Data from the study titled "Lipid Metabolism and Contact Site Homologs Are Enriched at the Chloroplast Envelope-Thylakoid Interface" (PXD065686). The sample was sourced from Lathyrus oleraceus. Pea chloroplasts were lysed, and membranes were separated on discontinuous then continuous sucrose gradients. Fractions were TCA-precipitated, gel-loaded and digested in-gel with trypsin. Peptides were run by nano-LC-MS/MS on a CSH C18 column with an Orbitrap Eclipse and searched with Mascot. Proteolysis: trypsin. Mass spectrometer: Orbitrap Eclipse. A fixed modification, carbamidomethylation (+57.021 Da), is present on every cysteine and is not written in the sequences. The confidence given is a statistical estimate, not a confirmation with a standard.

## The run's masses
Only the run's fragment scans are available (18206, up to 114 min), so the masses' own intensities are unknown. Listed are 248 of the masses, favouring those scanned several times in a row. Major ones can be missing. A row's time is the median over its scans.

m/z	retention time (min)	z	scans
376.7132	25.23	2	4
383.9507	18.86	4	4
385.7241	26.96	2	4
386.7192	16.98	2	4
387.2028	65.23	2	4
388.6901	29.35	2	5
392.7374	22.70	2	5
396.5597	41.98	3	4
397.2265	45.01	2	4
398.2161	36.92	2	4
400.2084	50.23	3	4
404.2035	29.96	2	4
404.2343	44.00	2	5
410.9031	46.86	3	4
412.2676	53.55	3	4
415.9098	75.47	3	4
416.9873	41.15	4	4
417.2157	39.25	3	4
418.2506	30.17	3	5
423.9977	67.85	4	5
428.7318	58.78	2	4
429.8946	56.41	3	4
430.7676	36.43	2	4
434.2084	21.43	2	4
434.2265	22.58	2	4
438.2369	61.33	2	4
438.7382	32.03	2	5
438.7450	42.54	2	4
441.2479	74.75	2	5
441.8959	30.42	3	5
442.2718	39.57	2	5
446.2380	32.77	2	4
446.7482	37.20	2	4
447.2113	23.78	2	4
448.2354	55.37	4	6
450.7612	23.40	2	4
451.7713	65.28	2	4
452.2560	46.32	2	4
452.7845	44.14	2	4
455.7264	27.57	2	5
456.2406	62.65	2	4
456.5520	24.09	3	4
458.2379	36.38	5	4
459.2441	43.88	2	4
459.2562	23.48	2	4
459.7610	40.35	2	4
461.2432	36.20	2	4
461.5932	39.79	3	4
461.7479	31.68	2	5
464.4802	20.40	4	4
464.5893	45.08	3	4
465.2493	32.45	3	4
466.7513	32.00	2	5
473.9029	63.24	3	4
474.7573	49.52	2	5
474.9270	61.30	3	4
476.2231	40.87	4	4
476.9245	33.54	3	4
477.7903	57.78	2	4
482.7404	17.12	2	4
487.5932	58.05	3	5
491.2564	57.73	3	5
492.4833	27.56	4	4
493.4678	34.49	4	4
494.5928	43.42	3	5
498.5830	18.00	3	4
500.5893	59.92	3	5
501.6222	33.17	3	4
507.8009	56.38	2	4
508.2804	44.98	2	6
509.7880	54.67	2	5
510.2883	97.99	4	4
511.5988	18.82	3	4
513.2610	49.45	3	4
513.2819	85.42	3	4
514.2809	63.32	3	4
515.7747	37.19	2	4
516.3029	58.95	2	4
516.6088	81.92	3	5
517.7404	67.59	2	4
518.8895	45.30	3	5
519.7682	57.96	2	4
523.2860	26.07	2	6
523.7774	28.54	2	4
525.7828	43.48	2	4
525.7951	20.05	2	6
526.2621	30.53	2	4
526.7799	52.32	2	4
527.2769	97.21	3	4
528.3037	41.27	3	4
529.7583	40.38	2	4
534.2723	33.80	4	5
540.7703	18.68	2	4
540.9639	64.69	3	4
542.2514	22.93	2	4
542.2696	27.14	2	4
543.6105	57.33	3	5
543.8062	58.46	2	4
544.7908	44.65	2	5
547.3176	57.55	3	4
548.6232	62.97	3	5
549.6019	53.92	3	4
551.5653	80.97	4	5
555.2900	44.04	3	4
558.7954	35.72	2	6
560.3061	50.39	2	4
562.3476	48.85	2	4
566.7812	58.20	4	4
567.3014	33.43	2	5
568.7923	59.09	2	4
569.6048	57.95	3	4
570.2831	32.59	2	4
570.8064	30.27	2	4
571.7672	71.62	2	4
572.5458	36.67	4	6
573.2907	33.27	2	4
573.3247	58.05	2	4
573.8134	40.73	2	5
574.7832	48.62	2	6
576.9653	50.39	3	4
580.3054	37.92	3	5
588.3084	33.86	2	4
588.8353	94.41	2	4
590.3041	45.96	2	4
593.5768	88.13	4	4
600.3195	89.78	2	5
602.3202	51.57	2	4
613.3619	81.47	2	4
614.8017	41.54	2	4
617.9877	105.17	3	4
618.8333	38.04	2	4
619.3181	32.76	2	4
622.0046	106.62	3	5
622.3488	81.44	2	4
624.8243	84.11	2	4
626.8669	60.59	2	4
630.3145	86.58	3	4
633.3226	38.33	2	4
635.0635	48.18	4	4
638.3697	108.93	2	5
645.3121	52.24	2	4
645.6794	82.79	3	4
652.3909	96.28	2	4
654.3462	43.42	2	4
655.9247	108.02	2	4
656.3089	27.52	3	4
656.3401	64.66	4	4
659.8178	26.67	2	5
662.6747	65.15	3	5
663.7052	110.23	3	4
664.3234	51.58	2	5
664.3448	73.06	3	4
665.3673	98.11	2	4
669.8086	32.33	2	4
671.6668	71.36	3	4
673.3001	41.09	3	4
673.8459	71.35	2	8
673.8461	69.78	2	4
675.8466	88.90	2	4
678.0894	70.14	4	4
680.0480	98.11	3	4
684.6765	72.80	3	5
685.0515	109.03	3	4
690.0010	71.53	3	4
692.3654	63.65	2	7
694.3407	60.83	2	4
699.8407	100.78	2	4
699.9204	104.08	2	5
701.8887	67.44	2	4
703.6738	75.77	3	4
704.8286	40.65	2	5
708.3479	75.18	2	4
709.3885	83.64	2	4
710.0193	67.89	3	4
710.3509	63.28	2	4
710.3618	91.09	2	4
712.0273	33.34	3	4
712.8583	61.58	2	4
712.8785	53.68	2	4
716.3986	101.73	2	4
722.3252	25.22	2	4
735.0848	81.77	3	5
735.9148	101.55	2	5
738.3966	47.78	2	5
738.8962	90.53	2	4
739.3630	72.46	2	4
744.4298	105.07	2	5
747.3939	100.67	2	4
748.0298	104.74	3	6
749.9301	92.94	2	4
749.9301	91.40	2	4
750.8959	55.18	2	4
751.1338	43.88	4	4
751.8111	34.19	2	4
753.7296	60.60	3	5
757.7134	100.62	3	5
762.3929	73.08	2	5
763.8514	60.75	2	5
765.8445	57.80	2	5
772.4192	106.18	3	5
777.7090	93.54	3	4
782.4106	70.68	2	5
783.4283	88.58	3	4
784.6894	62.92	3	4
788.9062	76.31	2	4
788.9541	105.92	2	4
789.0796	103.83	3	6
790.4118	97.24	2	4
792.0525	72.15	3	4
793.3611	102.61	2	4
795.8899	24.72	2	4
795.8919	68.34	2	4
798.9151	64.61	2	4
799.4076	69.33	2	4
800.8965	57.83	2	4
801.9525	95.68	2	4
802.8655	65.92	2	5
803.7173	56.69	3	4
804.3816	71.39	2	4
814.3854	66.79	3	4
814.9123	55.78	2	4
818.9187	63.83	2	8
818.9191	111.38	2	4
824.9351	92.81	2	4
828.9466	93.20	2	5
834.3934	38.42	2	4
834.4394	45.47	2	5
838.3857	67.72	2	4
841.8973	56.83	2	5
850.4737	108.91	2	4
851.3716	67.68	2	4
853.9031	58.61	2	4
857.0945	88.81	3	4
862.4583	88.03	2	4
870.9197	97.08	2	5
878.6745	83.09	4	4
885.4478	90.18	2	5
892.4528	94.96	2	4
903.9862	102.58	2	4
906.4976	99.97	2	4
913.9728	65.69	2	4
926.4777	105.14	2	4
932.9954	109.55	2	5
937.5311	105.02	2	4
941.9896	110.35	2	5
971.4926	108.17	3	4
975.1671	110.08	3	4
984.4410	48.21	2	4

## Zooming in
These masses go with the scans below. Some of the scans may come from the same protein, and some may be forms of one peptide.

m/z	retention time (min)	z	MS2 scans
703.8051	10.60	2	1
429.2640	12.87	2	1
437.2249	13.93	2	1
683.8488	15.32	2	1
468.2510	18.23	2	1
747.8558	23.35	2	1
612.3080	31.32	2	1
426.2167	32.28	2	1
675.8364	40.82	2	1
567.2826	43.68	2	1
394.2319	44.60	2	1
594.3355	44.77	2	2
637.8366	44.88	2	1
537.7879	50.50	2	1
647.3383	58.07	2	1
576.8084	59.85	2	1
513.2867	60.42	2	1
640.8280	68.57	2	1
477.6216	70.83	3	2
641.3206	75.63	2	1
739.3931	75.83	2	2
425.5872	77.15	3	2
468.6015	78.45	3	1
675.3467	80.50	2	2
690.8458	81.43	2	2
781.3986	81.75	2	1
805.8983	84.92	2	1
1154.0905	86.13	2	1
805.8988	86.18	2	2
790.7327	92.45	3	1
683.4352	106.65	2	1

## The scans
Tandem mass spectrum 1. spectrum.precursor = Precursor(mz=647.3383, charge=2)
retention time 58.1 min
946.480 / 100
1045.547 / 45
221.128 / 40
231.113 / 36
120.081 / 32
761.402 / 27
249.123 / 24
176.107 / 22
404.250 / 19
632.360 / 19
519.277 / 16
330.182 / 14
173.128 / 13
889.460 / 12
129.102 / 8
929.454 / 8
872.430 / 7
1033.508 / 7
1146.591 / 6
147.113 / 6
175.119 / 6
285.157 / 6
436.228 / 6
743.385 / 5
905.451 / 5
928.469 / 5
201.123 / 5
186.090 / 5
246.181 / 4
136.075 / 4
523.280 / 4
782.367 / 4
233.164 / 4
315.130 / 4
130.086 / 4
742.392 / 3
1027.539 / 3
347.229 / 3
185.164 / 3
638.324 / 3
Annotation: no ion series assigned
Sequence: unassigned

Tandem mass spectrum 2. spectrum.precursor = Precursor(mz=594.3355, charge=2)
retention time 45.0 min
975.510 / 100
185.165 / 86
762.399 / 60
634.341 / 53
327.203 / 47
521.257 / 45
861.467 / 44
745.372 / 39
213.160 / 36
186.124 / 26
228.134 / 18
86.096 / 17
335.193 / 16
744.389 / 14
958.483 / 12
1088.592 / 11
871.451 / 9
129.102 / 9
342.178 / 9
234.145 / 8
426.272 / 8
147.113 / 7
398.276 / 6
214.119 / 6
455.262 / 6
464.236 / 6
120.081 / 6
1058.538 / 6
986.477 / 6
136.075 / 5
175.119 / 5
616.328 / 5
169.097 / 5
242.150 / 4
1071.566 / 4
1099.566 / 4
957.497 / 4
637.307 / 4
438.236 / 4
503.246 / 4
Annotation:
- 147.113: y1
- 234.145: y2
- 335.193: y3
- 464.236: y4
- 521.257: y5
- 634.341: y6
- 762.399: y7
- 861.467: y8
- 975.510: y9
- 1088.592: y10
- 213.160: b2
- 327.203: b3
- 426.272: b4
- 129.102: y1-H2O
- 503.246: y5-H2O
- 616.328: y6-H2O
- 744.389: y7-H2O
- 745.372: y7-NH3
- 957.497: y9-H2O
- 958.483: y9-NH3
- 1071.566: y10-NH3
- 185.165: a2
- 398.276: a4
- 186.124: NV-CO internal
- 214.119: NV internal
- 228.134: LN internal
- 242.150: QL internal
- 342.178: NVQ internal
- 455.262: LNVQ internal
- 86.096: imm. L/I
Sequence: VLNVQLGETSK
Confidence: 0.99
From: Protein RETICULATA-RELATED 1, chloroplastic (KIW84_056920, A0A9D5ALS9)

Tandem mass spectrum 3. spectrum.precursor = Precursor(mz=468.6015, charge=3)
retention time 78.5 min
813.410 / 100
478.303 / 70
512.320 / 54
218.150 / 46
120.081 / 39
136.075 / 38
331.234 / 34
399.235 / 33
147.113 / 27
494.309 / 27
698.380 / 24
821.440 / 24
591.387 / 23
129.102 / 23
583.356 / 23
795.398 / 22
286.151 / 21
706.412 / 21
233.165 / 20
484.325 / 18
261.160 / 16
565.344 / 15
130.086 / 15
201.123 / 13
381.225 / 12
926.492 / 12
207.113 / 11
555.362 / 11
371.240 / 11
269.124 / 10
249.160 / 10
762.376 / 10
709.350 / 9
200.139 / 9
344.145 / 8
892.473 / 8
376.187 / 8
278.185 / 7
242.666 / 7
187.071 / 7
Annotation:
- 147.113: y1
- 218.150: y2
- 331.234: y3
- 478.303: y4
- 591.387: y5
- 706.412: y6
- 821.440: y7
- 892.473: y8
- 286.151: b2
- 399.235: b3
- 512.320: b4
- 583.356: b5
- 698.380: b6
- 813.410: b7
- 926.492: b8
- 129.102: y1-H2O
- 130.086: y1-NH3
- 200.139: y2-H2O
- 201.123: y2-NH3
- 269.124: b2-NH3
- 381.225: b3-H2O
- 494.309: b4-H2O
- 565.344: b5-H2O
- 795.398: b7-H2O
- 371.240: a3
- 484.325: a4
- 555.362: a5
- 187.071: AD internal
- 233.165: LF-CO internal
- 261.160: LF internal
- 344.145: DDL internal
- 376.187: DLF internal
- 120.081: imm. F
Sequence: ERLLADDLFLAK
Confidence: 0.99
From: Protein RETICULATA-RELATED 4 (KIW84_074924, A0A9D5A168)

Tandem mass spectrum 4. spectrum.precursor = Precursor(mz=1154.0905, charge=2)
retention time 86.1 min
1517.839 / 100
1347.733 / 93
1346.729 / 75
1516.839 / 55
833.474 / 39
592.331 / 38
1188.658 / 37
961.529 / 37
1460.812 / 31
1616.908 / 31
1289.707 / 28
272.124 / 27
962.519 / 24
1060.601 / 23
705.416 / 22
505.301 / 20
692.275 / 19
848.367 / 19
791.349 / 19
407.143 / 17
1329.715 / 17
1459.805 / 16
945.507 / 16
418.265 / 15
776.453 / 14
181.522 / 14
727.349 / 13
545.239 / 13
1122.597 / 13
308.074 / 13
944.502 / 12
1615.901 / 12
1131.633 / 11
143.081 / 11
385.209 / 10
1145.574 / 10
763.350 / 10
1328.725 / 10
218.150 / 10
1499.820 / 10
Annotation:
- 218.150: y2
- 418.265: y4
- 505.301: y5
- 592.331: y6
- 705.416: y7
- 776.453: y8
- 833.474: y9
- 961.529: y10
- 1060.601: y11
- 1131.633: y12
- 1188.658: y13
- 1289.707: y14
- 1346.729: y15
- 1459.805: y16
- 1516.839: y17
- 1615.901: y18
- 143.081: b2
- 272.124: b3
- 385.209: b4
- 545.239: b5
- 692.275: b6
- 791.349: b7
- 848.367: b8
- 944.502: y10-NH3
- 1328.725: y15-H2O
- 1499.820: y17-NH3
- 727.349: b7-CH4SO
- 763.350: a7
- 1145.574: precursor-NH3²⁺
- 308.074: CM(+15.99) internal
- 407.143: CM(+15.99)V internal
- 1347.733: y15+i
- 1517.839: y17+i
Sequence: AAELCM(+15.99)VGLGTGAVQGALSSSLAK
Confidence: 0.99
From: Protein RETICULATA-RELATED 1, chloroplastic (KIW84_056920, A0A9D5ALS9)

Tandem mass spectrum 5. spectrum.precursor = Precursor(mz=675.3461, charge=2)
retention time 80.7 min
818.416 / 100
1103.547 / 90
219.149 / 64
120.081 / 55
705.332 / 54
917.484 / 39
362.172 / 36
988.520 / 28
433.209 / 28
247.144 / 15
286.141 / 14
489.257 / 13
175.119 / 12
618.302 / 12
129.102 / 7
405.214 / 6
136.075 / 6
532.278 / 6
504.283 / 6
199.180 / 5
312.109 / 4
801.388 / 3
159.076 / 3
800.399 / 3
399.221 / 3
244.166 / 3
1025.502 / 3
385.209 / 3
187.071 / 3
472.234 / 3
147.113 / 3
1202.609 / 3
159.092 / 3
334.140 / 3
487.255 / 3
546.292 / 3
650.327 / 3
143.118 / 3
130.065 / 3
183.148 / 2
Annotation:
- 175.119: y1
- 489.257: y3
- 618.302: y4
- 705.332: y5
- 818.416: y6
- 917.484: y7
- 988.520: y8
- 1103.547: y9
- 1202.609: y10
- 247.144: b2
- 362.172: b3
- 433.209: b4
- 532.278: b5
- 472.234: y3-NH3
- 800.399: y6-H2O
- 801.388: y6-NH3
- 219.149: a2
- 405.214: a4
- 504.283: a5
- 159.076: DA-CO internal
- 187.071: DA internal
- 286.141: VDA internal
- 385.209: VDAV internal
- 120.081: imm. F
- 159.092: imm. W
Sequence: FVDAVLSEWQR
Confidence: 0.99
From: Protein RETICULATA-RELATED 1, chloroplastic (KIW84_056920, A0A9D5ALS9)

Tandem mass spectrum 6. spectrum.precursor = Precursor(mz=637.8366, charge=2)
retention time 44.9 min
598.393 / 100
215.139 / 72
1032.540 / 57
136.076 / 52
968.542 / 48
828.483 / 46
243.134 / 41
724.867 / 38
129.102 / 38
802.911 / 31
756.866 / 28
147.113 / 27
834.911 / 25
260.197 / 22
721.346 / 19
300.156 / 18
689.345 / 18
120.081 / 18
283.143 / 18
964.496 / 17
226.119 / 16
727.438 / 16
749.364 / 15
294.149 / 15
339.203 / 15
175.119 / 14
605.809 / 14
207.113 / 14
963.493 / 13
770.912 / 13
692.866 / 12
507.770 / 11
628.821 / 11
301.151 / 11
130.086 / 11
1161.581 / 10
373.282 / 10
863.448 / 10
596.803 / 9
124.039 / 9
Annotation:
- 147.113: y1
- 260.197: y2
- 373.282: y3
- 598.393: y5
- 727.438: y6
- 828.483: y7
- 1032.540: y9
- 1161.581: y10
- 243.134: b2
- 300.156: b3
- 129.102: y1-H2O
- 130.086: y1-NH3
- 968.542: y9-CH4SO
- 507.770: y9-H2O²⁺
- 215.139: a2
- 226.119: PQ internal
- 339.203: PQI internal
Sequence: LEGM(+15.99)TEPQILK
Confidence: 0.99
From: Ribosomal protein/NADH dehydrogenase domain-containing protein (KIW84_014423, A0A9D5BNB3)

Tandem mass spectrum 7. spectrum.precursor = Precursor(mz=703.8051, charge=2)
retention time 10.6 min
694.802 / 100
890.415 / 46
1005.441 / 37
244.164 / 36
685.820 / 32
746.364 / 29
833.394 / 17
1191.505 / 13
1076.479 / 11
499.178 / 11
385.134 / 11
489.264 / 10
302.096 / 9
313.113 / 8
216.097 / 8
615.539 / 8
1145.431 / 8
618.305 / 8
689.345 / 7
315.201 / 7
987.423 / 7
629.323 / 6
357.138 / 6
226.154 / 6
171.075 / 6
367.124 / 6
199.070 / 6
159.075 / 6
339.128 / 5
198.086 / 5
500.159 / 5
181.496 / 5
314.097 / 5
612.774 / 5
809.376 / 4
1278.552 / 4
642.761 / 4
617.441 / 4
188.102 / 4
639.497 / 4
Annotation:
- 244.164: y2
- 315.201: y3
- 489.264: y5
- 618.305: y6
- 689.345: y7
- 746.364: y8
- 833.394: y9
- 890.415: y10
- 1005.441: y11
- 1076.479: y12
- 1191.505: y13
- 216.097: b2
- 226.154: y2-H2O
- 987.423: y11-H2O
- 198.086: b2-H2O
- 199.070: b2-NH3
- 313.113: b3-H2O
- 314.097: b3-NH3
- 385.134: b4-NH3
- 499.178: b5-H2O
- 500.159: b5-NH3
- 1145.431: b13-H2O
- 188.102: a2
- 694.802: precursor-H2O²⁺
- 159.075: SA internal
- 302.096: N(+0.98)AD internal
Sequence: QSN(+0.98)ADGSGAESSAPK
Confidence: 0.99
From: Protein RETICULATA-RELATED 1, chloroplastic (KIW84_056920, A0A9D5ALS9)

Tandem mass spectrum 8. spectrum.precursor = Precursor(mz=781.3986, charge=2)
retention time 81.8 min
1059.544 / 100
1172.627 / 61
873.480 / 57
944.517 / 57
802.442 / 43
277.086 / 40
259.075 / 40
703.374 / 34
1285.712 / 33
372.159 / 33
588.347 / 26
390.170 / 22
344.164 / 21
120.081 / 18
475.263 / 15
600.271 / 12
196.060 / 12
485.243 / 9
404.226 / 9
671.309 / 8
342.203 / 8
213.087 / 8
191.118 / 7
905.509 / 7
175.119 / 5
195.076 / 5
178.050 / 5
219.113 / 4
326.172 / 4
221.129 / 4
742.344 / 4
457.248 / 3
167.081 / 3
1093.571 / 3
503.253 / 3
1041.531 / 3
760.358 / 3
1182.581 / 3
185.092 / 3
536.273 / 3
Annotation:
- 175.119: y1
- 404.226: y4
- 475.263: y5
- 588.347: y6
- 703.374: y7
- 802.442: y8
- 873.480: y9
- 944.517: y10
- 1059.544: y11
- 1172.627: y12
- 1285.712: y13
- 277.086: b2
- 390.170: b3
- 503.253: b4
- 760.358: b7
- 457.248: y5-H2O
- 1041.531: y11-H2O
- 213.087: b2-CH4SO
- 259.075: b2-H2O
- 326.172: b3-CH4SO
- 372.159: b3-H2O
- 485.243: b4-H2O
- 600.271: b5-H2O
- 671.309: b6-H2O
- 742.344: b7-H2O
- 342.203: ILD internal
Sequence: EM(+15.99)ILDAAVDIAGTAR
Confidence: 0.99
From: Water stress and hypersensitive response domain-containing protein (KIW84_074402, A0A9D5A0G8)

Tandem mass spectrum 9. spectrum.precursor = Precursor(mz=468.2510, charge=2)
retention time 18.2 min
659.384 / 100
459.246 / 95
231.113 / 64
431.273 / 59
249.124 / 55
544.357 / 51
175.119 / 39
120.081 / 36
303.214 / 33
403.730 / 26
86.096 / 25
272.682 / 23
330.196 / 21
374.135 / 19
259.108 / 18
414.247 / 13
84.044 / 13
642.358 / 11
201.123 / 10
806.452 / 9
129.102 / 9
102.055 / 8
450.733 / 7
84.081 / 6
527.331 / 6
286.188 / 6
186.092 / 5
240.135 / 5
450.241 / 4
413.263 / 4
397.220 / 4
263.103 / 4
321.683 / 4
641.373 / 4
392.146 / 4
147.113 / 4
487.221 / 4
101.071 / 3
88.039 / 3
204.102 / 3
Annotation:
- 175.119: y1
- 303.214: y2
- 431.273: y3
- 544.357: y4
- 272.682: y4²⁺
- 659.384: y5
- 330.196: y5²⁺
- 806.452: y6
- 403.730: y6²⁺
- 392.146: b3
- 286.188: y2-NH3
- 413.263: y3-H2O
- 414.247: y3-NH3
- 527.331: y4-NH3
- 641.373: y5-H2O
- 642.358: y5-NH3
- 321.683: y5-NH3²⁺
- 259.108: b2-H2O
- 374.135: b3-H2O
- 487.221: b4-H2O
- 102.055: a1
- 249.124: a2
- 459.246: precursor-H2O²⁺
- 263.103: FD internal
- 84.044: imm. E-H2O
- 84.081: imm. K-NH3
- 86.096: imm. L/I
- 88.039: imm. D
- 101.071: imm. Q
- 120.081: imm. F
Sequence: EFDLQKR
Confidence: 0.99
From: Protein RETICULATA-RELATED 1, chloroplastic (KIW84_056920, A0A9D5ALS9)

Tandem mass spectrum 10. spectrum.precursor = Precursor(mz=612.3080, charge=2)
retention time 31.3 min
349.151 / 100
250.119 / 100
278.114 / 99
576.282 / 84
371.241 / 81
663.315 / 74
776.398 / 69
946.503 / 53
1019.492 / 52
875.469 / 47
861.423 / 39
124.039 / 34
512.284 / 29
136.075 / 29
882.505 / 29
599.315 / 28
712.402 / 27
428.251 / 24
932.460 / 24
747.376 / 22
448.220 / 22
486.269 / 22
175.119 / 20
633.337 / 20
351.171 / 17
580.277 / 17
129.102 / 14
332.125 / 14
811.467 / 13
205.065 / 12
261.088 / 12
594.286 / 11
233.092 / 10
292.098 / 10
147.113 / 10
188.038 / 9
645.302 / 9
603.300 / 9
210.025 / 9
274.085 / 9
Annotation:
- 147.113: y1
- 351.171: y3
- 576.282: y5
- 663.315: y6
- 776.398: y7
- 875.469: y8
- 946.503: y9
- 278.114: b2
- 349.151: b3
- 448.220: b4
- 129.102: y1-H2O
- 512.284: y5-CH4SO
- 599.315: y6-CH4SO
- 645.302: y6-H2O
- 712.402: y7-CH4SO
- 811.467: y8-CH4SO
- 882.505: y9-CH4SO
- 261.088: b2-NH3
- 332.125: b3-NH3
- 250.119: a2
- 603.300: precursor-H2O²⁺
- 136.075: imm. Y
Sequence: NYAVISPQM(+15.99)GK
Confidence: 0.99
From: 4-hydroxy-tetrahydrodipicolinate reductase (KIW84_042735, A0A9D4XFA7)
Looks chimeric with: GM(+15.99)SANNFDPVR, charge 2, m/z 612.28; its peaks: y1 175.119, b2 205.065, b3 292.098, y3 371.241, y4 486.269, y5 633.337, y6 747.376, y7 861.423, y8 932.460, y9 1019.492

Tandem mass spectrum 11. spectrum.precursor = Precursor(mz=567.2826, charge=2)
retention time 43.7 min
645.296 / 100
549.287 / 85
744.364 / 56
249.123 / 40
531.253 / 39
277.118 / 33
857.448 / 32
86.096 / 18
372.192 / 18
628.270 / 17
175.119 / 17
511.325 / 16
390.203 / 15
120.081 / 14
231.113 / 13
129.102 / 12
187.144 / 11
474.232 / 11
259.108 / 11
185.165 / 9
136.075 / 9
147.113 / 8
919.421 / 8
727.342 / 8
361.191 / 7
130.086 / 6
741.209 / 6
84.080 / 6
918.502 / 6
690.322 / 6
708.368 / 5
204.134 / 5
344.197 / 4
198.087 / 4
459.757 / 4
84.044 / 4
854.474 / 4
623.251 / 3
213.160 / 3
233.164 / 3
Annotation:
- 175.119: y1
- 474.232: y4
- 531.253: y5
- 645.296: y6
- 744.364: y7
- 857.448: y8
- 277.118: b2
- 390.203: b3
- 628.270: y6-NH3
- 727.342: y7-NH3
- 259.108: b2-H2O
- 372.192: b3-H2O
- 249.123: a2
- 185.165: LV-CO internal
- 213.160: LV internal
- 84.044: imm. E-H2O
- 86.096: imm. L/I
- 120.081: imm. F
Sequence: EFLVNGPSDR
Confidence: 0.99
From: 4-hydroxy-tetrahydrodipicolinate reductase (KIW84_042735, A0A9D4XFA7)

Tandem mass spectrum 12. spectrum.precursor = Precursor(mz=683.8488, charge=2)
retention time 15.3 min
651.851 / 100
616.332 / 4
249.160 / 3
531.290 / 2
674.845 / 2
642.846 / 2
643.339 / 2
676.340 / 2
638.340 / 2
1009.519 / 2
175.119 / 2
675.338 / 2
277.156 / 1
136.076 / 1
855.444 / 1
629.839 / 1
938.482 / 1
Annotation:
- 175.119: y1
- 531.290: y5
- 277.156: b2
- 855.444: y8-NH3
- 249.160: a2
- 651.851: precursor-CH4SO²⁺
- 674.845: precursor-H2O²⁺
- 675.338: precursor-NH3²⁺
- 136.076: imm. Y
Sequence: YLAM(+15.99)NARPTASR
Confidence: 0.90
From: Protein RETICULATA-RELATED 1, chloroplastic (KIW84_056920, A0A9D5ALS9)

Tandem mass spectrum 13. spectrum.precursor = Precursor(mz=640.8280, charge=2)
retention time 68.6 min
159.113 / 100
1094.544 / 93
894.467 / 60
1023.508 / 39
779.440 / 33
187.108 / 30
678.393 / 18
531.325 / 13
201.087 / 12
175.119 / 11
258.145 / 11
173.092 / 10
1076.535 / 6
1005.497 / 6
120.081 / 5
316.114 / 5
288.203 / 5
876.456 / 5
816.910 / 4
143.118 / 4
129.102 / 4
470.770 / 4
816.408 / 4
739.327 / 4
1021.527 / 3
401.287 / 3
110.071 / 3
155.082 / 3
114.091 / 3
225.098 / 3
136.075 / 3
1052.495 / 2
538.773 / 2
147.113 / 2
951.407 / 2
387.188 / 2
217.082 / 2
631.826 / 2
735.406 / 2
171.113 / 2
Annotation:
- 175.119: y1
- 288.203: y2
- 401.287: y3
- 678.393: y5
- 779.440: y6
- 894.467: y7
- 1023.508: y8
- 1094.544: y9
- 187.108: b2
- 258.145: b3
- 387.188: b4
- 876.456: y7-H2O
- 1005.497: y8-H2O
- 1076.535: y9-H2O
- 538.773: y9-H2O²⁺
- 159.113: a2
- 631.826: precursor-H2O²⁺
- 143.118: VA-CO internal
- 171.113: VA internal
- 173.092: AE-CO internal
- 201.087: AE internal
- 217.082: DT internal
- 316.114: AED internal
- 136.075: imm. Y
Sequence: SVAEDTYNILR
Confidence: 0.99
From: Outer envelope pore protein 16 (KIW84_057846, A0A9D4X498)

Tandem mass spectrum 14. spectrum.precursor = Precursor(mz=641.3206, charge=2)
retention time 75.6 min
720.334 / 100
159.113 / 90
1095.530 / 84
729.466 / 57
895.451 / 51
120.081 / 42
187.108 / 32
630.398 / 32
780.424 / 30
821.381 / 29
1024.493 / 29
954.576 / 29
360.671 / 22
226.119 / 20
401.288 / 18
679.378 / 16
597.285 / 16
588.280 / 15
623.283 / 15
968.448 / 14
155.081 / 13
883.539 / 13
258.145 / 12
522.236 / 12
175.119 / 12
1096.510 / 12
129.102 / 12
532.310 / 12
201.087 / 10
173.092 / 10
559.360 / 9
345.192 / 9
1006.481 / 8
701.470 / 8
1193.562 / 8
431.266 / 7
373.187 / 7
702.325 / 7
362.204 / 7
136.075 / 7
Relative to scan 13, this peptide measures about 0.99 Da heavier. Shared peaks include that scan's b2, b3, y1 and y3. Shifted by that mass: scan 13's y5 to 679.378, y6 to 780.424, y7 to 895.451, y8 to 1024.493, y9 to 1095.530.
Annotation:
- 175.119: y1
- 401.288: y3
- 679.378: y5
- 780.424: y6
- 895.451: y7
- 1024.493: y8
- 1095.530: y9
- 187.108: b2
- 258.145: b3
- 1006.481: y8-H2O
- 159.113: a2
- 173.092: AE-CO internal
- 201.087: AE internal
- 136.075: imm. Y
Sequence: SVAEDTYN(+0.98)ILR
Confidence: 0.98
From: Outer envelope pore protein 16 (KIW84_057846, A0A9D4X498)

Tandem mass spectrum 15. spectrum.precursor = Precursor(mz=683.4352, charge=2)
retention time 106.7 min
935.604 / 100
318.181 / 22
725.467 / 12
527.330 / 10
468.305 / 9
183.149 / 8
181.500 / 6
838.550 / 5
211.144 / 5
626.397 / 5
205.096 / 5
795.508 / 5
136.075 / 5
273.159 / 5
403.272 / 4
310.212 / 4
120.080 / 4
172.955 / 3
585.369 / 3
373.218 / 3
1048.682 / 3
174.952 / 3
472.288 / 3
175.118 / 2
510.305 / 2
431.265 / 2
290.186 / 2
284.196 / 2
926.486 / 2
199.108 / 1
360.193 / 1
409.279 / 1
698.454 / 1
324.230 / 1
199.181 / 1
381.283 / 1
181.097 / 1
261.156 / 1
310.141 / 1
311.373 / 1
Annotation:
- 175.118: y1
- 527.330: y5
- 626.397: y6
- 725.467: y7
- 838.550: y8
- 935.604: y9
- 468.305: y9²⁺
- 1048.682: y10
- 205.096: b2
- 318.181: b3
- 431.265: b4
- 510.305: b5-H2O
- 290.186: a3
- 403.272: a4
- 183.149: IP-CO internal
- 211.144: IP internal
- 284.196: GII internal
- 310.212: PIV internal
- 324.230: IIP internal
- 409.279: PIVV internal
- 120.080: imm. F
Sequence: FGIIPIVVPVGVR
Confidence: 0.99
From: Uncharacterized protein (KIW84_055101, A0A9D4WX60)
Looks chimeric with: FPYVIAYAPTEPLLVPTR, charge 3, m/z 683.05; its peaks: y3 373.218, y4 472.288, y5 585.369, y6 698.454, y7 795.508

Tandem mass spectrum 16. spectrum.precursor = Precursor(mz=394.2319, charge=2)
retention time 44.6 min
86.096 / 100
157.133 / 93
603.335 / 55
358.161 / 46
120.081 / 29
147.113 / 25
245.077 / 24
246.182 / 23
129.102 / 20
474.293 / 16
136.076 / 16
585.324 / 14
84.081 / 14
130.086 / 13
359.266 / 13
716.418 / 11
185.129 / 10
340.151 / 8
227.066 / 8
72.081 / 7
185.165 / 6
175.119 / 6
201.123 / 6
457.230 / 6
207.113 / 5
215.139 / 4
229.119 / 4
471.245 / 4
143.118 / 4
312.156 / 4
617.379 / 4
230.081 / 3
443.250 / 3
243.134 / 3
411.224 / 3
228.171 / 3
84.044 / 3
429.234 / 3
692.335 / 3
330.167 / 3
Annotation:
- 147.113: y1
- 246.182: y2
- 359.266: y3
- 474.293: y4
- 603.335: y5
- 716.418: y6
- 185.129: b2
- 129.102: y1-H2O
- 130.086: y1-NH3
- 228.171: y2-H2O
- 585.324: y5-H2O
- 157.133: a2
- 201.123: DL-CO internal
- 215.139: LE-CO internal
- 227.066: ED-H2O internal
- 229.119: DL internal
- 243.134: LE internal
- 245.077: ED internal
- 340.151: LED-H2O internal
- 358.161: LED internal
- 457.230: EDLV internal
- 471.245: LEDL internal
- 72.081: imm. V
- 84.044: imm. E-H2O
- 84.081: imm. K-NH3
- 86.096: imm. L/I
Sequence: ALEDLVK
Confidence: 0.98
From: Ribosomal protein/NADH dehydrogenase domain-containing protein (KIW84_014423, A0A9D5BNB3)

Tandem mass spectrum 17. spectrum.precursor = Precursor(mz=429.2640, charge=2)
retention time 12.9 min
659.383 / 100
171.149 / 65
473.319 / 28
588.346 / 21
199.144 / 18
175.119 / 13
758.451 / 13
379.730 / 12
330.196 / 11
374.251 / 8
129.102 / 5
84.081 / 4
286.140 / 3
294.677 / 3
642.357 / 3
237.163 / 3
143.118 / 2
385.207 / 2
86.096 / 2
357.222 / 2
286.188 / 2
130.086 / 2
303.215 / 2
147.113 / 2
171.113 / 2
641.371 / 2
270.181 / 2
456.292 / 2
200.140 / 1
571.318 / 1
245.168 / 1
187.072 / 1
Annotation:
- 175.119: y1
- 303.215: y2
- 374.251: y3
- 473.319: y4
- 237.163: y4²⁺
- 588.346: y5
- 294.677: y5²⁺
- 659.383: y6
- 330.196: y6²⁺
- 758.451: y7
- 379.730: y7²⁺
- 199.144: b2
- 270.181: b3
- 385.207: b4
- 286.188: y2-NH3
- 357.222: y3-NH3
- 456.292: y4-NH3
- 571.318: y5-NH3
- 641.371: y6-H2O
- 642.357: y6-NH3
- 171.149: a2
- 143.118: VA-CO internal
- 171.113: VA internal
- 187.072: AD internal
- 200.140: AK internal
- 286.140: VAD internal
- 84.081: imm. K-NH3
Sequence: VVADVAKR
Confidence: 0.99
From: Water stress and hypersensitive response domain-containing protein (KIW84_074402, A0A9D5A0G8)

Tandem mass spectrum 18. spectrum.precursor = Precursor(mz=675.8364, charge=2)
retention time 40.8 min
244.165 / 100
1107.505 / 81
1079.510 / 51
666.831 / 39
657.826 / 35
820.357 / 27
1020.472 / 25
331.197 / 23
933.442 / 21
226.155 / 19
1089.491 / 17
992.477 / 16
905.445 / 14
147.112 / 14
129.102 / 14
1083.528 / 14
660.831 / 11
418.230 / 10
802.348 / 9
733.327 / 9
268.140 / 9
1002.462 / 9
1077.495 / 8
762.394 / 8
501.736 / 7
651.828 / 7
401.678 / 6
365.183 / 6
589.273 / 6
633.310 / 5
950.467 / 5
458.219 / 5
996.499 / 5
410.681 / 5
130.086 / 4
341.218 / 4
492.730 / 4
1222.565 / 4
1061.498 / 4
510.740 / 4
Annotation:
- 147.112: y1
- 244.165: y2
- 331.197: y3
- 418.230: y4
- 762.394: y8
- 589.273: b6
- 733.327: b8
- 820.357: b9
- 933.442: b10
- 1020.472: b11
- 1107.505: b12
- 129.102: y1-H2O
- 130.086: y1-NH3
- 226.155: y2-H2O
- 802.348: b9-H2O
- 1002.462: b11-H2O
- 1089.491: b12-H2O
- 905.445: a10
- 992.477: a11
- 1079.510: a12
- 666.831: precursor-H2O²⁺
Sequence: M(+15.99)PSGSISGSLSSPK
Confidence: 0.80
Could also be: PM(+15.99)SGSISGSLSSPK - 0.05
Two adjacent residues could be the other way round.
From: Outer envelope pore protein 16 (KIW84_057846, A0A9D4X498), if the peptide is right

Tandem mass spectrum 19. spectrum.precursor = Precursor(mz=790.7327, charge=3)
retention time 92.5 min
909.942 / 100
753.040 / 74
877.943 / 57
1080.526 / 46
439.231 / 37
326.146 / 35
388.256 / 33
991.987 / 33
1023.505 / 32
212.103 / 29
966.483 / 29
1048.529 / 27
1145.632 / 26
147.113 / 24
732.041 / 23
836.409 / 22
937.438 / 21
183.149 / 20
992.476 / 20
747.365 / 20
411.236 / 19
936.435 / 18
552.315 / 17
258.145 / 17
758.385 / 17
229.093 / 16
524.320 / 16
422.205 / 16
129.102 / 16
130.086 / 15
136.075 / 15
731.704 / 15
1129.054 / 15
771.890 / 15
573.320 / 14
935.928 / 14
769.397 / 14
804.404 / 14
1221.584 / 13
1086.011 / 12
Annotation:
- 147.113: y1
- 388.256: y3
- 1145.632: y9
- 573.320: y9²⁺
- 771.890: y12²⁺
- 836.409: y13²⁺
- 909.942: y14²⁺
- 966.483: y15²⁺
- 1023.505: y16²⁺
- 1080.526: y17²⁺
- 1129.054: y18²⁺
- 753.040: y18³⁺
- 439.231: b4
- 552.315: b5
- 129.102: y1-H2O
- 130.086: y1-NH3
- 258.145: y2-NH3
- 804.404: y13-CH4SO²⁺
- 877.943: y14-CH4SO²⁺
- 1048.529: y17-CH4SO²⁺
- 422.205: b4-NH3
- 183.149: a2
- 411.236: a4
- 524.320: a5
- 769.397: precursor-CH4SO³⁺
- 212.103: PN internal
- 229.093: NN internal
- 326.146: PNN internal
- 758.385: PLREFD internal
- 136.075: imm. Y
Sequence: LPNNIFEM(+15.99)SYPLREFDLQK
Confidence: 0.99
From: Protein RETICULATA-RELATED 1, chloroplastic (KIW84_056920, A0A9D5ALS9)

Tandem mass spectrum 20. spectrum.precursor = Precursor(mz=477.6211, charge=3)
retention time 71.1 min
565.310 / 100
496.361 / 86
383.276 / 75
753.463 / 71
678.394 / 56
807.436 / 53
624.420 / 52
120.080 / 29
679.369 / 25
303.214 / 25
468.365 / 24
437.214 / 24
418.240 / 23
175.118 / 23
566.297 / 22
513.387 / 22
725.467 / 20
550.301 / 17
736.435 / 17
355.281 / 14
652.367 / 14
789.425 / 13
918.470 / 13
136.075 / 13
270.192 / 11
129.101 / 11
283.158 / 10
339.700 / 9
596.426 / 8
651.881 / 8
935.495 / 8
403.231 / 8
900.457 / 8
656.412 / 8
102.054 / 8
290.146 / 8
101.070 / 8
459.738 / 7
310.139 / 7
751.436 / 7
Annotation:
- 303.214: y2
- 418.240: y3
- 565.310: y4
- 283.158: y4²⁺
- 678.394: y5
- 339.700: y5²⁺
- 807.436: y6
- 935.495: y7
- 270.192: b2
- 383.276: b3
- 496.361: b4
- 624.420: b5
- 753.463: b6
- 129.101: y1-H2O
- 789.425: y6-H2O
- 918.470: y7-NH3
- 459.738: y7-NH3²⁺
- 736.435: b6-NH3
- 355.281: a3
- 468.365: a4
- 596.426: a5
- 725.467: a6
- 101.070: imm. Q
- 102.054: imm. E
- 120.080: imm. F
Sequence: RIILQELFDRK
Confidence: 0.99
From: Protein RETICULATA-RELATED 1, chloroplastic (KIW84_056920, A0A9D5ALS9)

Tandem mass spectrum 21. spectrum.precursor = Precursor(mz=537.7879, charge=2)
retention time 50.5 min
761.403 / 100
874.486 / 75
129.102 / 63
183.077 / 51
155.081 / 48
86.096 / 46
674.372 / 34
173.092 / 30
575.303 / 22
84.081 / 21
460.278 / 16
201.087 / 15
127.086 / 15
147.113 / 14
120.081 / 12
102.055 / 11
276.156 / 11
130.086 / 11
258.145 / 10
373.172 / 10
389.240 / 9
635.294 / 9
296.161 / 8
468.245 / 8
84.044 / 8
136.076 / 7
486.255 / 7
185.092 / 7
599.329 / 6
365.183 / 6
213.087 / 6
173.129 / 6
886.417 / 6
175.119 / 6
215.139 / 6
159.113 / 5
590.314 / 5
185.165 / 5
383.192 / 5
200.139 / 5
Annotation:
- 147.113: y1
- 276.156: y2
- 389.240: y3
- 761.403: y7
- 874.486: y8
- 201.087: b2
- 486.255: b5
- 129.102: y1-H2O
- 130.086: y1-NH3
- 258.145: y2-H2O
- 183.077: b2-H2O
- 296.161: b3-H2O
- 468.245: b5-H2O
- 173.092: a2
- 215.139: LT internal
- 373.172: TAAE internal
- 84.044: imm. E-H2O
- 84.081: imm. K-NH3
- 86.096: imm. L/I
- 102.055: imm. E
Sequence: AELTAAEIEK
Confidence: 0.98
From: a variant or close relative of Protein RETICULATA-RELATED 4 (KIW84_074924, A0A9D5A168)

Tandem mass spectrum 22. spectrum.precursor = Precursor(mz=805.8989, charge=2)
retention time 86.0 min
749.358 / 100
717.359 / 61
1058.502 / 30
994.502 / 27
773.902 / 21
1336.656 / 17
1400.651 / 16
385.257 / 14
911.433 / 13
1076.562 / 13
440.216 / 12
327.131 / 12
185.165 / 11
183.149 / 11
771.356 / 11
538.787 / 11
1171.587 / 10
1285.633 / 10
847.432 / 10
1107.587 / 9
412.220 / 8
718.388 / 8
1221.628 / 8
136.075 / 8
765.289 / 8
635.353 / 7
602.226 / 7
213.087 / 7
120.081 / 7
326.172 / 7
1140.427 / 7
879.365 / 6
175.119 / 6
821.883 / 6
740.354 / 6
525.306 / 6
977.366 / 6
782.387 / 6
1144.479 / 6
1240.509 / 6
Annotation:
- 175.119: y1
- 385.257: y3
- 635.353: y5
- 782.387: y6
- 911.433: y7
- 1058.502: y8
- 1171.587: y9
- 1285.633: y10
- 1400.651: y11
- 749.358: y12²⁺
- 326.172: b3
- 440.216: b4
- 718.388: y6-CH4SO
- 847.432: y7-CH4SO
- 994.502: y8-CH4SO
- 1107.587: y9-CH4SO
- 1221.628: y10-CH4SO
- 1336.656: y11-CH4SO
- 717.359: y12-CH4SO²⁺
- 740.354: y12-H2O²⁺
- 183.149: a2
- 412.220: a4
- 773.902: precursor-CH4SO²⁺
- 213.087: PN(+0.98) internal
- 327.131: PN(+0.98)N internal
- 120.081: imm. F
- 136.075: imm. Y
Sequence: LPN(+0.98)NIFEM(+15.99)SYPLR
Confidence: 0.98
From: Protein RETICULATA-RELATED 1, chloroplastic (KIW84_056920, A0A9D5ALS9)

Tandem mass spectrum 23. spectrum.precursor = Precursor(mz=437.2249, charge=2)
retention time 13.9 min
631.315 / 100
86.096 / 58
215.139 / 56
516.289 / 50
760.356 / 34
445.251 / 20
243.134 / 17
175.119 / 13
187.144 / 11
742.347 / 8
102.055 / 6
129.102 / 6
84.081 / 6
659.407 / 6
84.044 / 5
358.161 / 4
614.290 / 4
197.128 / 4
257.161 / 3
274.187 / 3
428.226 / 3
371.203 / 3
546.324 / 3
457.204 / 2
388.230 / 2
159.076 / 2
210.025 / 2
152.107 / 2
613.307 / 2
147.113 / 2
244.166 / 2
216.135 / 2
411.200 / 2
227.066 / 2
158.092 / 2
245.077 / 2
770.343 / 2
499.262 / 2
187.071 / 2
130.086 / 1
Annotation:
- 175.119: y1
- 274.187: y2
- 388.230: y3
- 445.251: y4
- 516.289: y5
- 631.315: y6
- 760.356: y7
- 243.134: b2
- 358.161: b3
- 158.092: y1-NH3
- 257.161: y2-NH3
- 371.203: y3-NH3
- 499.262: y5-NH3
- 613.307: y6-H2O
- 614.290: y6-NH3
- 742.347: y7-H2O
- 215.139: a2
- 159.076: DA-CO internal
- 187.071: DA internal
- 227.066: ED-H2O internal
- 245.077: ED internal
- 84.044: imm. E-H2O
- 86.096: imm. L/I
- 102.055: imm. E
Sequence: LEDAGNVR
Confidence: 0.99
From: Protein root UVB sensitive 2 (KIW84_032055, A0A9D5B1Q2)

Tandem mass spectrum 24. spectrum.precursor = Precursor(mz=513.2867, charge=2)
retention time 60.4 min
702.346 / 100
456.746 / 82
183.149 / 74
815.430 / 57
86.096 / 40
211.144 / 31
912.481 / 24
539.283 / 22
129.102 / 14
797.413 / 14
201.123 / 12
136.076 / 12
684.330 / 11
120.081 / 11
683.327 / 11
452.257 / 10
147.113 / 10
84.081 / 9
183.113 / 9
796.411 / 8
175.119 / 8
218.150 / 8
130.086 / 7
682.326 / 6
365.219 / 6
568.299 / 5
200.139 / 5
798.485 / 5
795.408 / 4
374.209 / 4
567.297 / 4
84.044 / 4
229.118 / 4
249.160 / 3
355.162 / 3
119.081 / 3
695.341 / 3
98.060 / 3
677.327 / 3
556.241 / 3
Annotation:
- 147.113: y1
- 218.150: y2
- 365.219: y3
- 539.283: y5
- 702.346: y6
- 815.430: y7
- 912.481: y8
- 456.746: y8²⁺
- 211.144: b2
- 129.102: y1-H2O
- 130.086: y1-NH3
- 200.139: y2-H2O
- 201.123: y2-NH3
- 684.330: y6-H2O
- 797.413: y7-H2O
- 183.149: a2
- 374.209: PIY internal
- 695.341: PIYSSF internal
- 84.081: imm. K-NH3
- 86.096: imm. L/I
- 120.081: imm. F
- 136.076: imm. Y
Sequence: LPIYSSFAK
Confidence: 0.99
From: Protein root UVB sensitive 2 (KIW84_032055, A0A9D5B1Q2)

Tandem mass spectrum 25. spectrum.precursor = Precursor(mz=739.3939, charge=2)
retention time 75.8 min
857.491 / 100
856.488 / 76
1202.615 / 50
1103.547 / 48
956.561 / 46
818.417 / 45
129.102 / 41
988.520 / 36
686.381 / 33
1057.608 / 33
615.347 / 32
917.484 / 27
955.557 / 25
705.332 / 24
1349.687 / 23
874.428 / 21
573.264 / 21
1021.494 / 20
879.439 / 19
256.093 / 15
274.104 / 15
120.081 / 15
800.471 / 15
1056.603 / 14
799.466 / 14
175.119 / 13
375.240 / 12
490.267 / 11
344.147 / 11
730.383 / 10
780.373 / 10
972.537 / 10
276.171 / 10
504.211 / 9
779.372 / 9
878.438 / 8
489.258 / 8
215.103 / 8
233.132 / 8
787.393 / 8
Compared with scan 5, the neutral mass is about 128.10 Da heavier. The peaks in common include that scan's y1, y3, y5, y6, y7, y8, y9 and y10. Moved by the same mass: scan 5's b2 to 375.240 (b3 here), b3 to 490.267 (b4 here).
Annotation:
- 175.119: y1
- 489.258: y3
- 705.332: y5
- 818.417: y6
- 917.484: y7
- 988.520: y8
- 1103.547: y9
- 1202.615: y10
- 1349.687: y11
- 276.171: b2
- 375.240: b3
- 490.267: b4
- 730.383: precursor-H2O²⁺
- 120.081: imm. F
Sequence: KFVDAVLSEWQR
Confidence: 0.99
From: Protein RETICULATA-RELATED 1, chloroplastic (KIW84_056920, A0A9D5ALS9)

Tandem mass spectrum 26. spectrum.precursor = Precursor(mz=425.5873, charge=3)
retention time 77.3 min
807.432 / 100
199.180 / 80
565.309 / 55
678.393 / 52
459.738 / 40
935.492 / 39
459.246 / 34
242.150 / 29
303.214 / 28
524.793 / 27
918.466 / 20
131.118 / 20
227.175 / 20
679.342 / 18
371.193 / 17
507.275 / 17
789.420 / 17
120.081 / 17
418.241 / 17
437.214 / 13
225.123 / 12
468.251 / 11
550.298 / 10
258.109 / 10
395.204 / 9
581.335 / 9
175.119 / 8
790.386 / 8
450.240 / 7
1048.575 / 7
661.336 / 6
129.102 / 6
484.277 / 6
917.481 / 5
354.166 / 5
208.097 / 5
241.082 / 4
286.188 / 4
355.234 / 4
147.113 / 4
Relative to scan 20, the neutral mass is about 156.10 Da lighter. The peaks in common include that scan's y2, y3, y4, y5, y6 and y7. Moved by the same mass: scan 20's b3 to 227.175 (b2 here).
Annotation:
- 147.113: y1
- 303.214: y2
- 418.241: y3
- 565.309: y4
- 678.393: y5
- 807.432: y6
- 935.492: y7
- 468.251: y7²⁺
- 1048.575: y8
- 524.793: y8²⁺
- 581.335: y9²⁺
- 227.175: b2
- 129.102: y1-H2O
- 286.188: y2-NH3
- 789.420: y6-H2O
- 917.481: y7-H2O
- 918.466: y7-NH3
- 459.246: y7-H2O²⁺
- 459.738: y7-NH3²⁺
- 199.180: a2
- 242.150: LQ internal
- 258.109: QE internal
- 355.234: ILQ internal
- 371.193: LQE internal
- 484.277: ILQE internal
- 120.081: imm. F
Sequence: IILQELFDRK
Confidence: 0.99
From: Protein RETICULATA-RELATED 1, chloroplastic (KIW84_056920, A0A9D5ALS9)

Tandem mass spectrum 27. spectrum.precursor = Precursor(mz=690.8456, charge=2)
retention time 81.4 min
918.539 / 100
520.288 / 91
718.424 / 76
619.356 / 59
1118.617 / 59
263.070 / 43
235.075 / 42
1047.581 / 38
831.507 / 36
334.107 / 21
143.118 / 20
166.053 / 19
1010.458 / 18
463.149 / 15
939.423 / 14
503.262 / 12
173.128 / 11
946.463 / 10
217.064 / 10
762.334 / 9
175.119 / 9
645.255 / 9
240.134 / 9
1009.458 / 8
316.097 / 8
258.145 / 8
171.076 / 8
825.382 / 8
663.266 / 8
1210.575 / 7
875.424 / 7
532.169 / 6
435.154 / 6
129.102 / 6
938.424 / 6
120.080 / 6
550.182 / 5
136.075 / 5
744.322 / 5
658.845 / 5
Annotation: no ion series assigned
Sequence: none found

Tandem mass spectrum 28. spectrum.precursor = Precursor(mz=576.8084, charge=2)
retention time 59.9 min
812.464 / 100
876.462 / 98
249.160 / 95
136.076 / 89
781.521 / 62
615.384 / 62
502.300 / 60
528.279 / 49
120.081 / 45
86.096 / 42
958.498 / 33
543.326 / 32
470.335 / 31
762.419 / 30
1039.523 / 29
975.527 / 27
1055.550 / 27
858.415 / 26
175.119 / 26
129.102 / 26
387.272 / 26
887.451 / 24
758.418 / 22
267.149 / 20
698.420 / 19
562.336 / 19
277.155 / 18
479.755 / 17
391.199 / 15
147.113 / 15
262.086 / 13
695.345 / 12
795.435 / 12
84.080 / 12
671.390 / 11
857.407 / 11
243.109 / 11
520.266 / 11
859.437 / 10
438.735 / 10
Annotation:
- 175.119: y1
- 387.272: y3
- 502.300: y4
- 615.384: y5
- 762.419: y6
- 876.462: y7
- 438.735: y7²⁺
- 1039.523: y8
- 520.266: y8²⁺
- 277.155: b2
- 391.199: b3
- 698.420: y6-CH4SO
- 812.464: y7-CH4SO
- 859.437: y7-NH3
- 975.527: y8-CH4SO
- 249.160: a2
- 262.086: NM(+15.99) internal
- 86.096: imm. L/I
- 136.076: imm. Y
Sequence: IYNM(+15.99)IDVLR
Confidence: 0.99
From: 4-hydroxy-tetrahydrodipicolinate reductase (KIW84_042735, A0A9D4XFA7)

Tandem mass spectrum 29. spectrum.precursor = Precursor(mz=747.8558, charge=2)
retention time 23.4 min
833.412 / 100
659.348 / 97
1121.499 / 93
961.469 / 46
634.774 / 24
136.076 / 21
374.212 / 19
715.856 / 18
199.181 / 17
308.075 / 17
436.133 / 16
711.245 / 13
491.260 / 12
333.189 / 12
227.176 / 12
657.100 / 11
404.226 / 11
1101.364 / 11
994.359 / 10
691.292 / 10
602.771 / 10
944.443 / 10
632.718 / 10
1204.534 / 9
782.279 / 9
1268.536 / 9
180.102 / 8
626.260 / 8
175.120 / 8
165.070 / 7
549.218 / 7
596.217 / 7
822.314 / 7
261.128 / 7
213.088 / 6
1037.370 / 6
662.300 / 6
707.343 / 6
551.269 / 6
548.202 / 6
Annotation:
- 175.120: y1
- 333.189: y3
- 404.226: y4
- 491.260: y5
- 659.348: y7
- 833.412: y9
- 961.469: y10
- 1121.499: y11
- 1268.536: y12
- 634.774: y12²⁺
- 227.176: b2
- 374.212: b3
- 662.300: b5
- 944.443: y10-NH3
- 1204.534: y12-CH4SO
- 602.771: y12-CH4SO²⁺
- 626.260: y12-NH3²⁺
- 199.181: a2
- 715.856: precursor-CH4SO²⁺
- 261.128: LM(+15.99) internal
- 308.075: M(+15.99)C internal
- 436.133: M(+15.99)CQ internal
- 549.218: LM(+15.99)CQ internal
Sequence: LLM(+15.99)CQSSPASASAR
Confidence: 0.99
From: Ribosomal protein/NADH dehydrogenase domain-containing protein (KIW84_014423, A0A9D5BNB3)

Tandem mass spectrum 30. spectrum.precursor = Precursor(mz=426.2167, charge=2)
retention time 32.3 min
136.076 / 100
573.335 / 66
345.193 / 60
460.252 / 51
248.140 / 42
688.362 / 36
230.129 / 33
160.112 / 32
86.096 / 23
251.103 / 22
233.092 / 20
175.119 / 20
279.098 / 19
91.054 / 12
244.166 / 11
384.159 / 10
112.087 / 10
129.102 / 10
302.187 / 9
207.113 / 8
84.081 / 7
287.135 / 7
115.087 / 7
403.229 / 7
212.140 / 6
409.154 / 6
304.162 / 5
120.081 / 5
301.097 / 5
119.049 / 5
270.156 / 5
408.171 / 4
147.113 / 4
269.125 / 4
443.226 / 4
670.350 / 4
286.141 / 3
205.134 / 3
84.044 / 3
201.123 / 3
Annotation:
- 175.119: y1
- 304.162: y2
- 403.229: y3
- 460.252: y4
- 573.335: y5
- 688.362: y6
- 279.098: b2
- 287.135: y2-NH3
- 443.226: y4-NH3
- 670.350: y6-H2O
- 251.103: a2
- 286.141: DLG internal
- 84.044: imm. E-H2O
- 86.096: imm. L/I
- 112.087: imm. R-NH3
- 136.076: imm. Y
Sequence: YDLGVER
Confidence: 0.99
From: Ribosomal protein/NADH dehydrogenase domain-containing protein (KIW84_014423, A0A9D5BNB3)

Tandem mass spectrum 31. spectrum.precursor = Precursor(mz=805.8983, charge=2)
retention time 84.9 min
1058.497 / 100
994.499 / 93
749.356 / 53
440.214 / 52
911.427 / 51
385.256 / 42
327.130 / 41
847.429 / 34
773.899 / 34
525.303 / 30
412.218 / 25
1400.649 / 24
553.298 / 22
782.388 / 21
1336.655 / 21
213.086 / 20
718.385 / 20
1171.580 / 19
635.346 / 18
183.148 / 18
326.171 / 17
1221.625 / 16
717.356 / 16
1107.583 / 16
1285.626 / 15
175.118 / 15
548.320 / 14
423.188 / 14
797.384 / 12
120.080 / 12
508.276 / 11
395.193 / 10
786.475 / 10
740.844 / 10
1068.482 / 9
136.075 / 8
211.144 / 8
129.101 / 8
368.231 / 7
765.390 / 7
The same precursor as scan 22. Recurring here: scan 22's y5, y6, y7, y8, y9, y10, y11 and y12²⁺.
Annotation:
- 175.118: y1
- 385.256: y3
- 548.320: y4
- 635.346: y5
- 782.388: y6
- 911.427: y7
- 1058.497: y8
- 1171.580: y9
- 1285.626: y10
- 1400.649: y11
- 749.356: y12²⁺
- 211.144: b2
- 326.171: b3
- 440.214: b4
- 553.298: b5
- 368.231: y3-NH3
- 718.385: y6-CH4SO
- 847.429: y7-CH4SO
- 994.499: y8-CH4SO
- 1107.583: y9-CH4SO
- 1221.625: y10-CH4SO
- 1336.655: y11-CH4SO
- 717.356: y12-CH4SO²⁺
- 740.844: y12-NH3²⁺
- 423.188: b4-NH3
- 183.148: a2
- 412.218: a4
- 525.303: a5
- 773.899: precursor-CH4SO²⁺
- 797.384: precursor-NH3²⁺
- 213.086: PN(+0.98) internal
- 327.130: PN(+0.98)N internal
- 120.080: imm. F
- 136.075: imm. Y
Sequence: LPN(+0.98)NIFEM(+15.99)SYPLR
Confidence: 0.99
From: Protein RETICULATA-RELATED 1, chloroplastic (KIW84_056920, A0A9D5ALS9)

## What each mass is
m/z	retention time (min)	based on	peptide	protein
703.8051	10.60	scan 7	QSN(+0.98)ADGSGAESSAPK	Protein RETICULATA-RELATED 1, chloroplastic (A0A9D5ALS9)
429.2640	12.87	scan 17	VVADVAKR	Water stress and hypersensitive response domain-containing protein (A0A9D5A0G8)
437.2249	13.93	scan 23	LEDAGNVR	Protein root UVB sensitive 2 (A0A9D5B1Q2)
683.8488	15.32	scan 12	YLAM(+15.99)NARPTASR	Protein RETICULATA-RELATED 1, chloroplastic (A0A9D5ALS9)
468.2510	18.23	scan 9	EFDLQKR	Protein RETICULATA-RELATED 1, chloroplastic (A0A9D5ALS9)
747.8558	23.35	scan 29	LLM(+15.99)CQSSPASASAR	Ribosomal protein/NADH dehydrogenase domain-containing protein (A0A9D5BNB3)
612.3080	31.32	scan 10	NYAVISPQM(+15.99)GK	4-hydroxy-tetrahydrodipicolinate reductase (A0A9D4XFA7)
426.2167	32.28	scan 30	YDLGVER	Ribosomal protein/NADH dehydrogenase domain-containing protein (A0A9D5BNB3)
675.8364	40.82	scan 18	M(+15.99)PSGSISGSLSSPK (uncertain)	Outer envelope pore protein 16 (A0A9D4X498), if the peptide is right
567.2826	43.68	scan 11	EFLVNGPSDR	4-hydroxy-tetrahydrodipicolinate reductase (A0A9D4XFA7)
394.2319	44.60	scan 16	ALEDLVK	Ribosomal protein/NADH dehydrogenase domain-containing protein (A0A9D5BNB3)
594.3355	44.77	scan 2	VLNVQLGETSK	Protein RETICULATA-RELATED 1, chloroplastic (A0A9D5ALS9)
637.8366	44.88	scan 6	LEGM(+15.99)TEPQILK	Ribosomal protein/NADH dehydrogenase domain-containing protein (A0A9D5BNB3)
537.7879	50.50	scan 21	AELTAAEIEK	a variant or close relative of Protein RETICULATA-RELATED 4 (A0A9D5A168)
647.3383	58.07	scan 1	unknown	-
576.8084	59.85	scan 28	IYNM(+15.99)IDVLR	4-hydroxy-tetrahydrodipicolinate reductase (A0A9D4XFA7)
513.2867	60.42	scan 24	LPIYSSFAK	Protein root UVB sensitive 2 (A0A9D5B1Q2)
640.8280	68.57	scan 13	SVAEDTYNILR	Outer envelope pore protein 16 (A0A9D4X498)
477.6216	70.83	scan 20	RIILQELFDRK	Protein RETICULATA-RELATED 1, chloroplastic (A0A9D5ALS9)
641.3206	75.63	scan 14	SVAEDTYN(+0.98)ILR	Outer envelope pore protein 16 (A0A9D4X498)
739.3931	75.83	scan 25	KFVDAVLSEWQR	Protein RETICULATA-RELATED 1, chloroplastic (A0A9D5ALS9)
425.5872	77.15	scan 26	IILQELFDRK	Protein RETICULATA-RELATED 1, chloroplastic (A0A9D5ALS9)
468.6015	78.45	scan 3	ERLLADDLFLAK	Protein RETICULATA-RELATED 4 (A0A9D5A168)
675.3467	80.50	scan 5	FVDAVLSEWQR	Protein RETICULATA-RELATED 1, chloroplastic (A0A9D5ALS9)
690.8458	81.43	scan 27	unknown	-
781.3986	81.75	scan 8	EM(+15.99)ILDAAVDIAGTAR	Water stress and hypersensitive response domain-containing protein (A0A9D5A0G8)
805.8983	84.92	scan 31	LPN(+0.98)NIFEM(+15.99)SYPLR	Protein RETICULATA-RELATED 1, chloroplastic (A0A9D5ALS9)
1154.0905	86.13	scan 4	AAELCM(+15.99)VGLGTGAVQGALSSSLAK	Protein RETICULATA-RELATED 1, chloroplastic (A0A9D5ALS9)
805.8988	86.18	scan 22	LPN(+0.98)NIFEM(+15.99)SYPLR	Protein RETICULATA-RELATED 1, chloroplastic (A0A9D5ALS9)
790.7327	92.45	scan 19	LPNNIFEM(+15.99)SYPLREFDLQK	Protein RETICULATA-RELATED 1, chloroplastic (A0A9D5ALS9)
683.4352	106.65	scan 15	FGIIPIVVPVGVR	Uncharacterized protein (A0A9D4WX60)

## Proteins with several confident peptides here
- Scans 2, 4, 5, 7, 9, 12, 19, 20, 22, 25, 26 and 31: 11 peptides of Protein RETICULATA-RELATED 1, chloroplastic (KIW84_056920, A0A9D5ALS9). These scans cover residues 166-187, 213-224, 321-340, 348-371, 432-442 and 496-510 of its 526 residues.
- Scans 3 and 21: 2 peptides of Protein RETICULATA-RELATED 4 (KIW84_074924, A0A9D5A168) or of its close relatives.
- Scans 6, 16, 29 and 30: 4 peptides of Ribosomal protein/NADH dehydrogenase domain-containing protein (KIW84_014423, A0A9D5BNB3). These scans cover residues 76-89, 124-130 and 134-151 of its 158 residues.
- Scans 8 and 17: 2 peptides of Water stress and hypersensitive response domain-containing protein (KIW84_074402, A0A9D5A0G8). These scans cover residues 179-201 of its 256 residues.
- Scans 10, 11 and 28: 3 peptides of 4-hydroxy-tetrahydrodipicolinate reductase (KIW84_042735, A0A9D4XFA7). These scans cover residues 117-126, 186-196 and 331-339 of its 344 residues.
- Scans 23 and 24: 2 peptides of Protein root UVB sensitive 2 (KIW84_032055, A0A9D5B1Q2). These scans cover residues 185-193 and 296-303 of its 414 residues.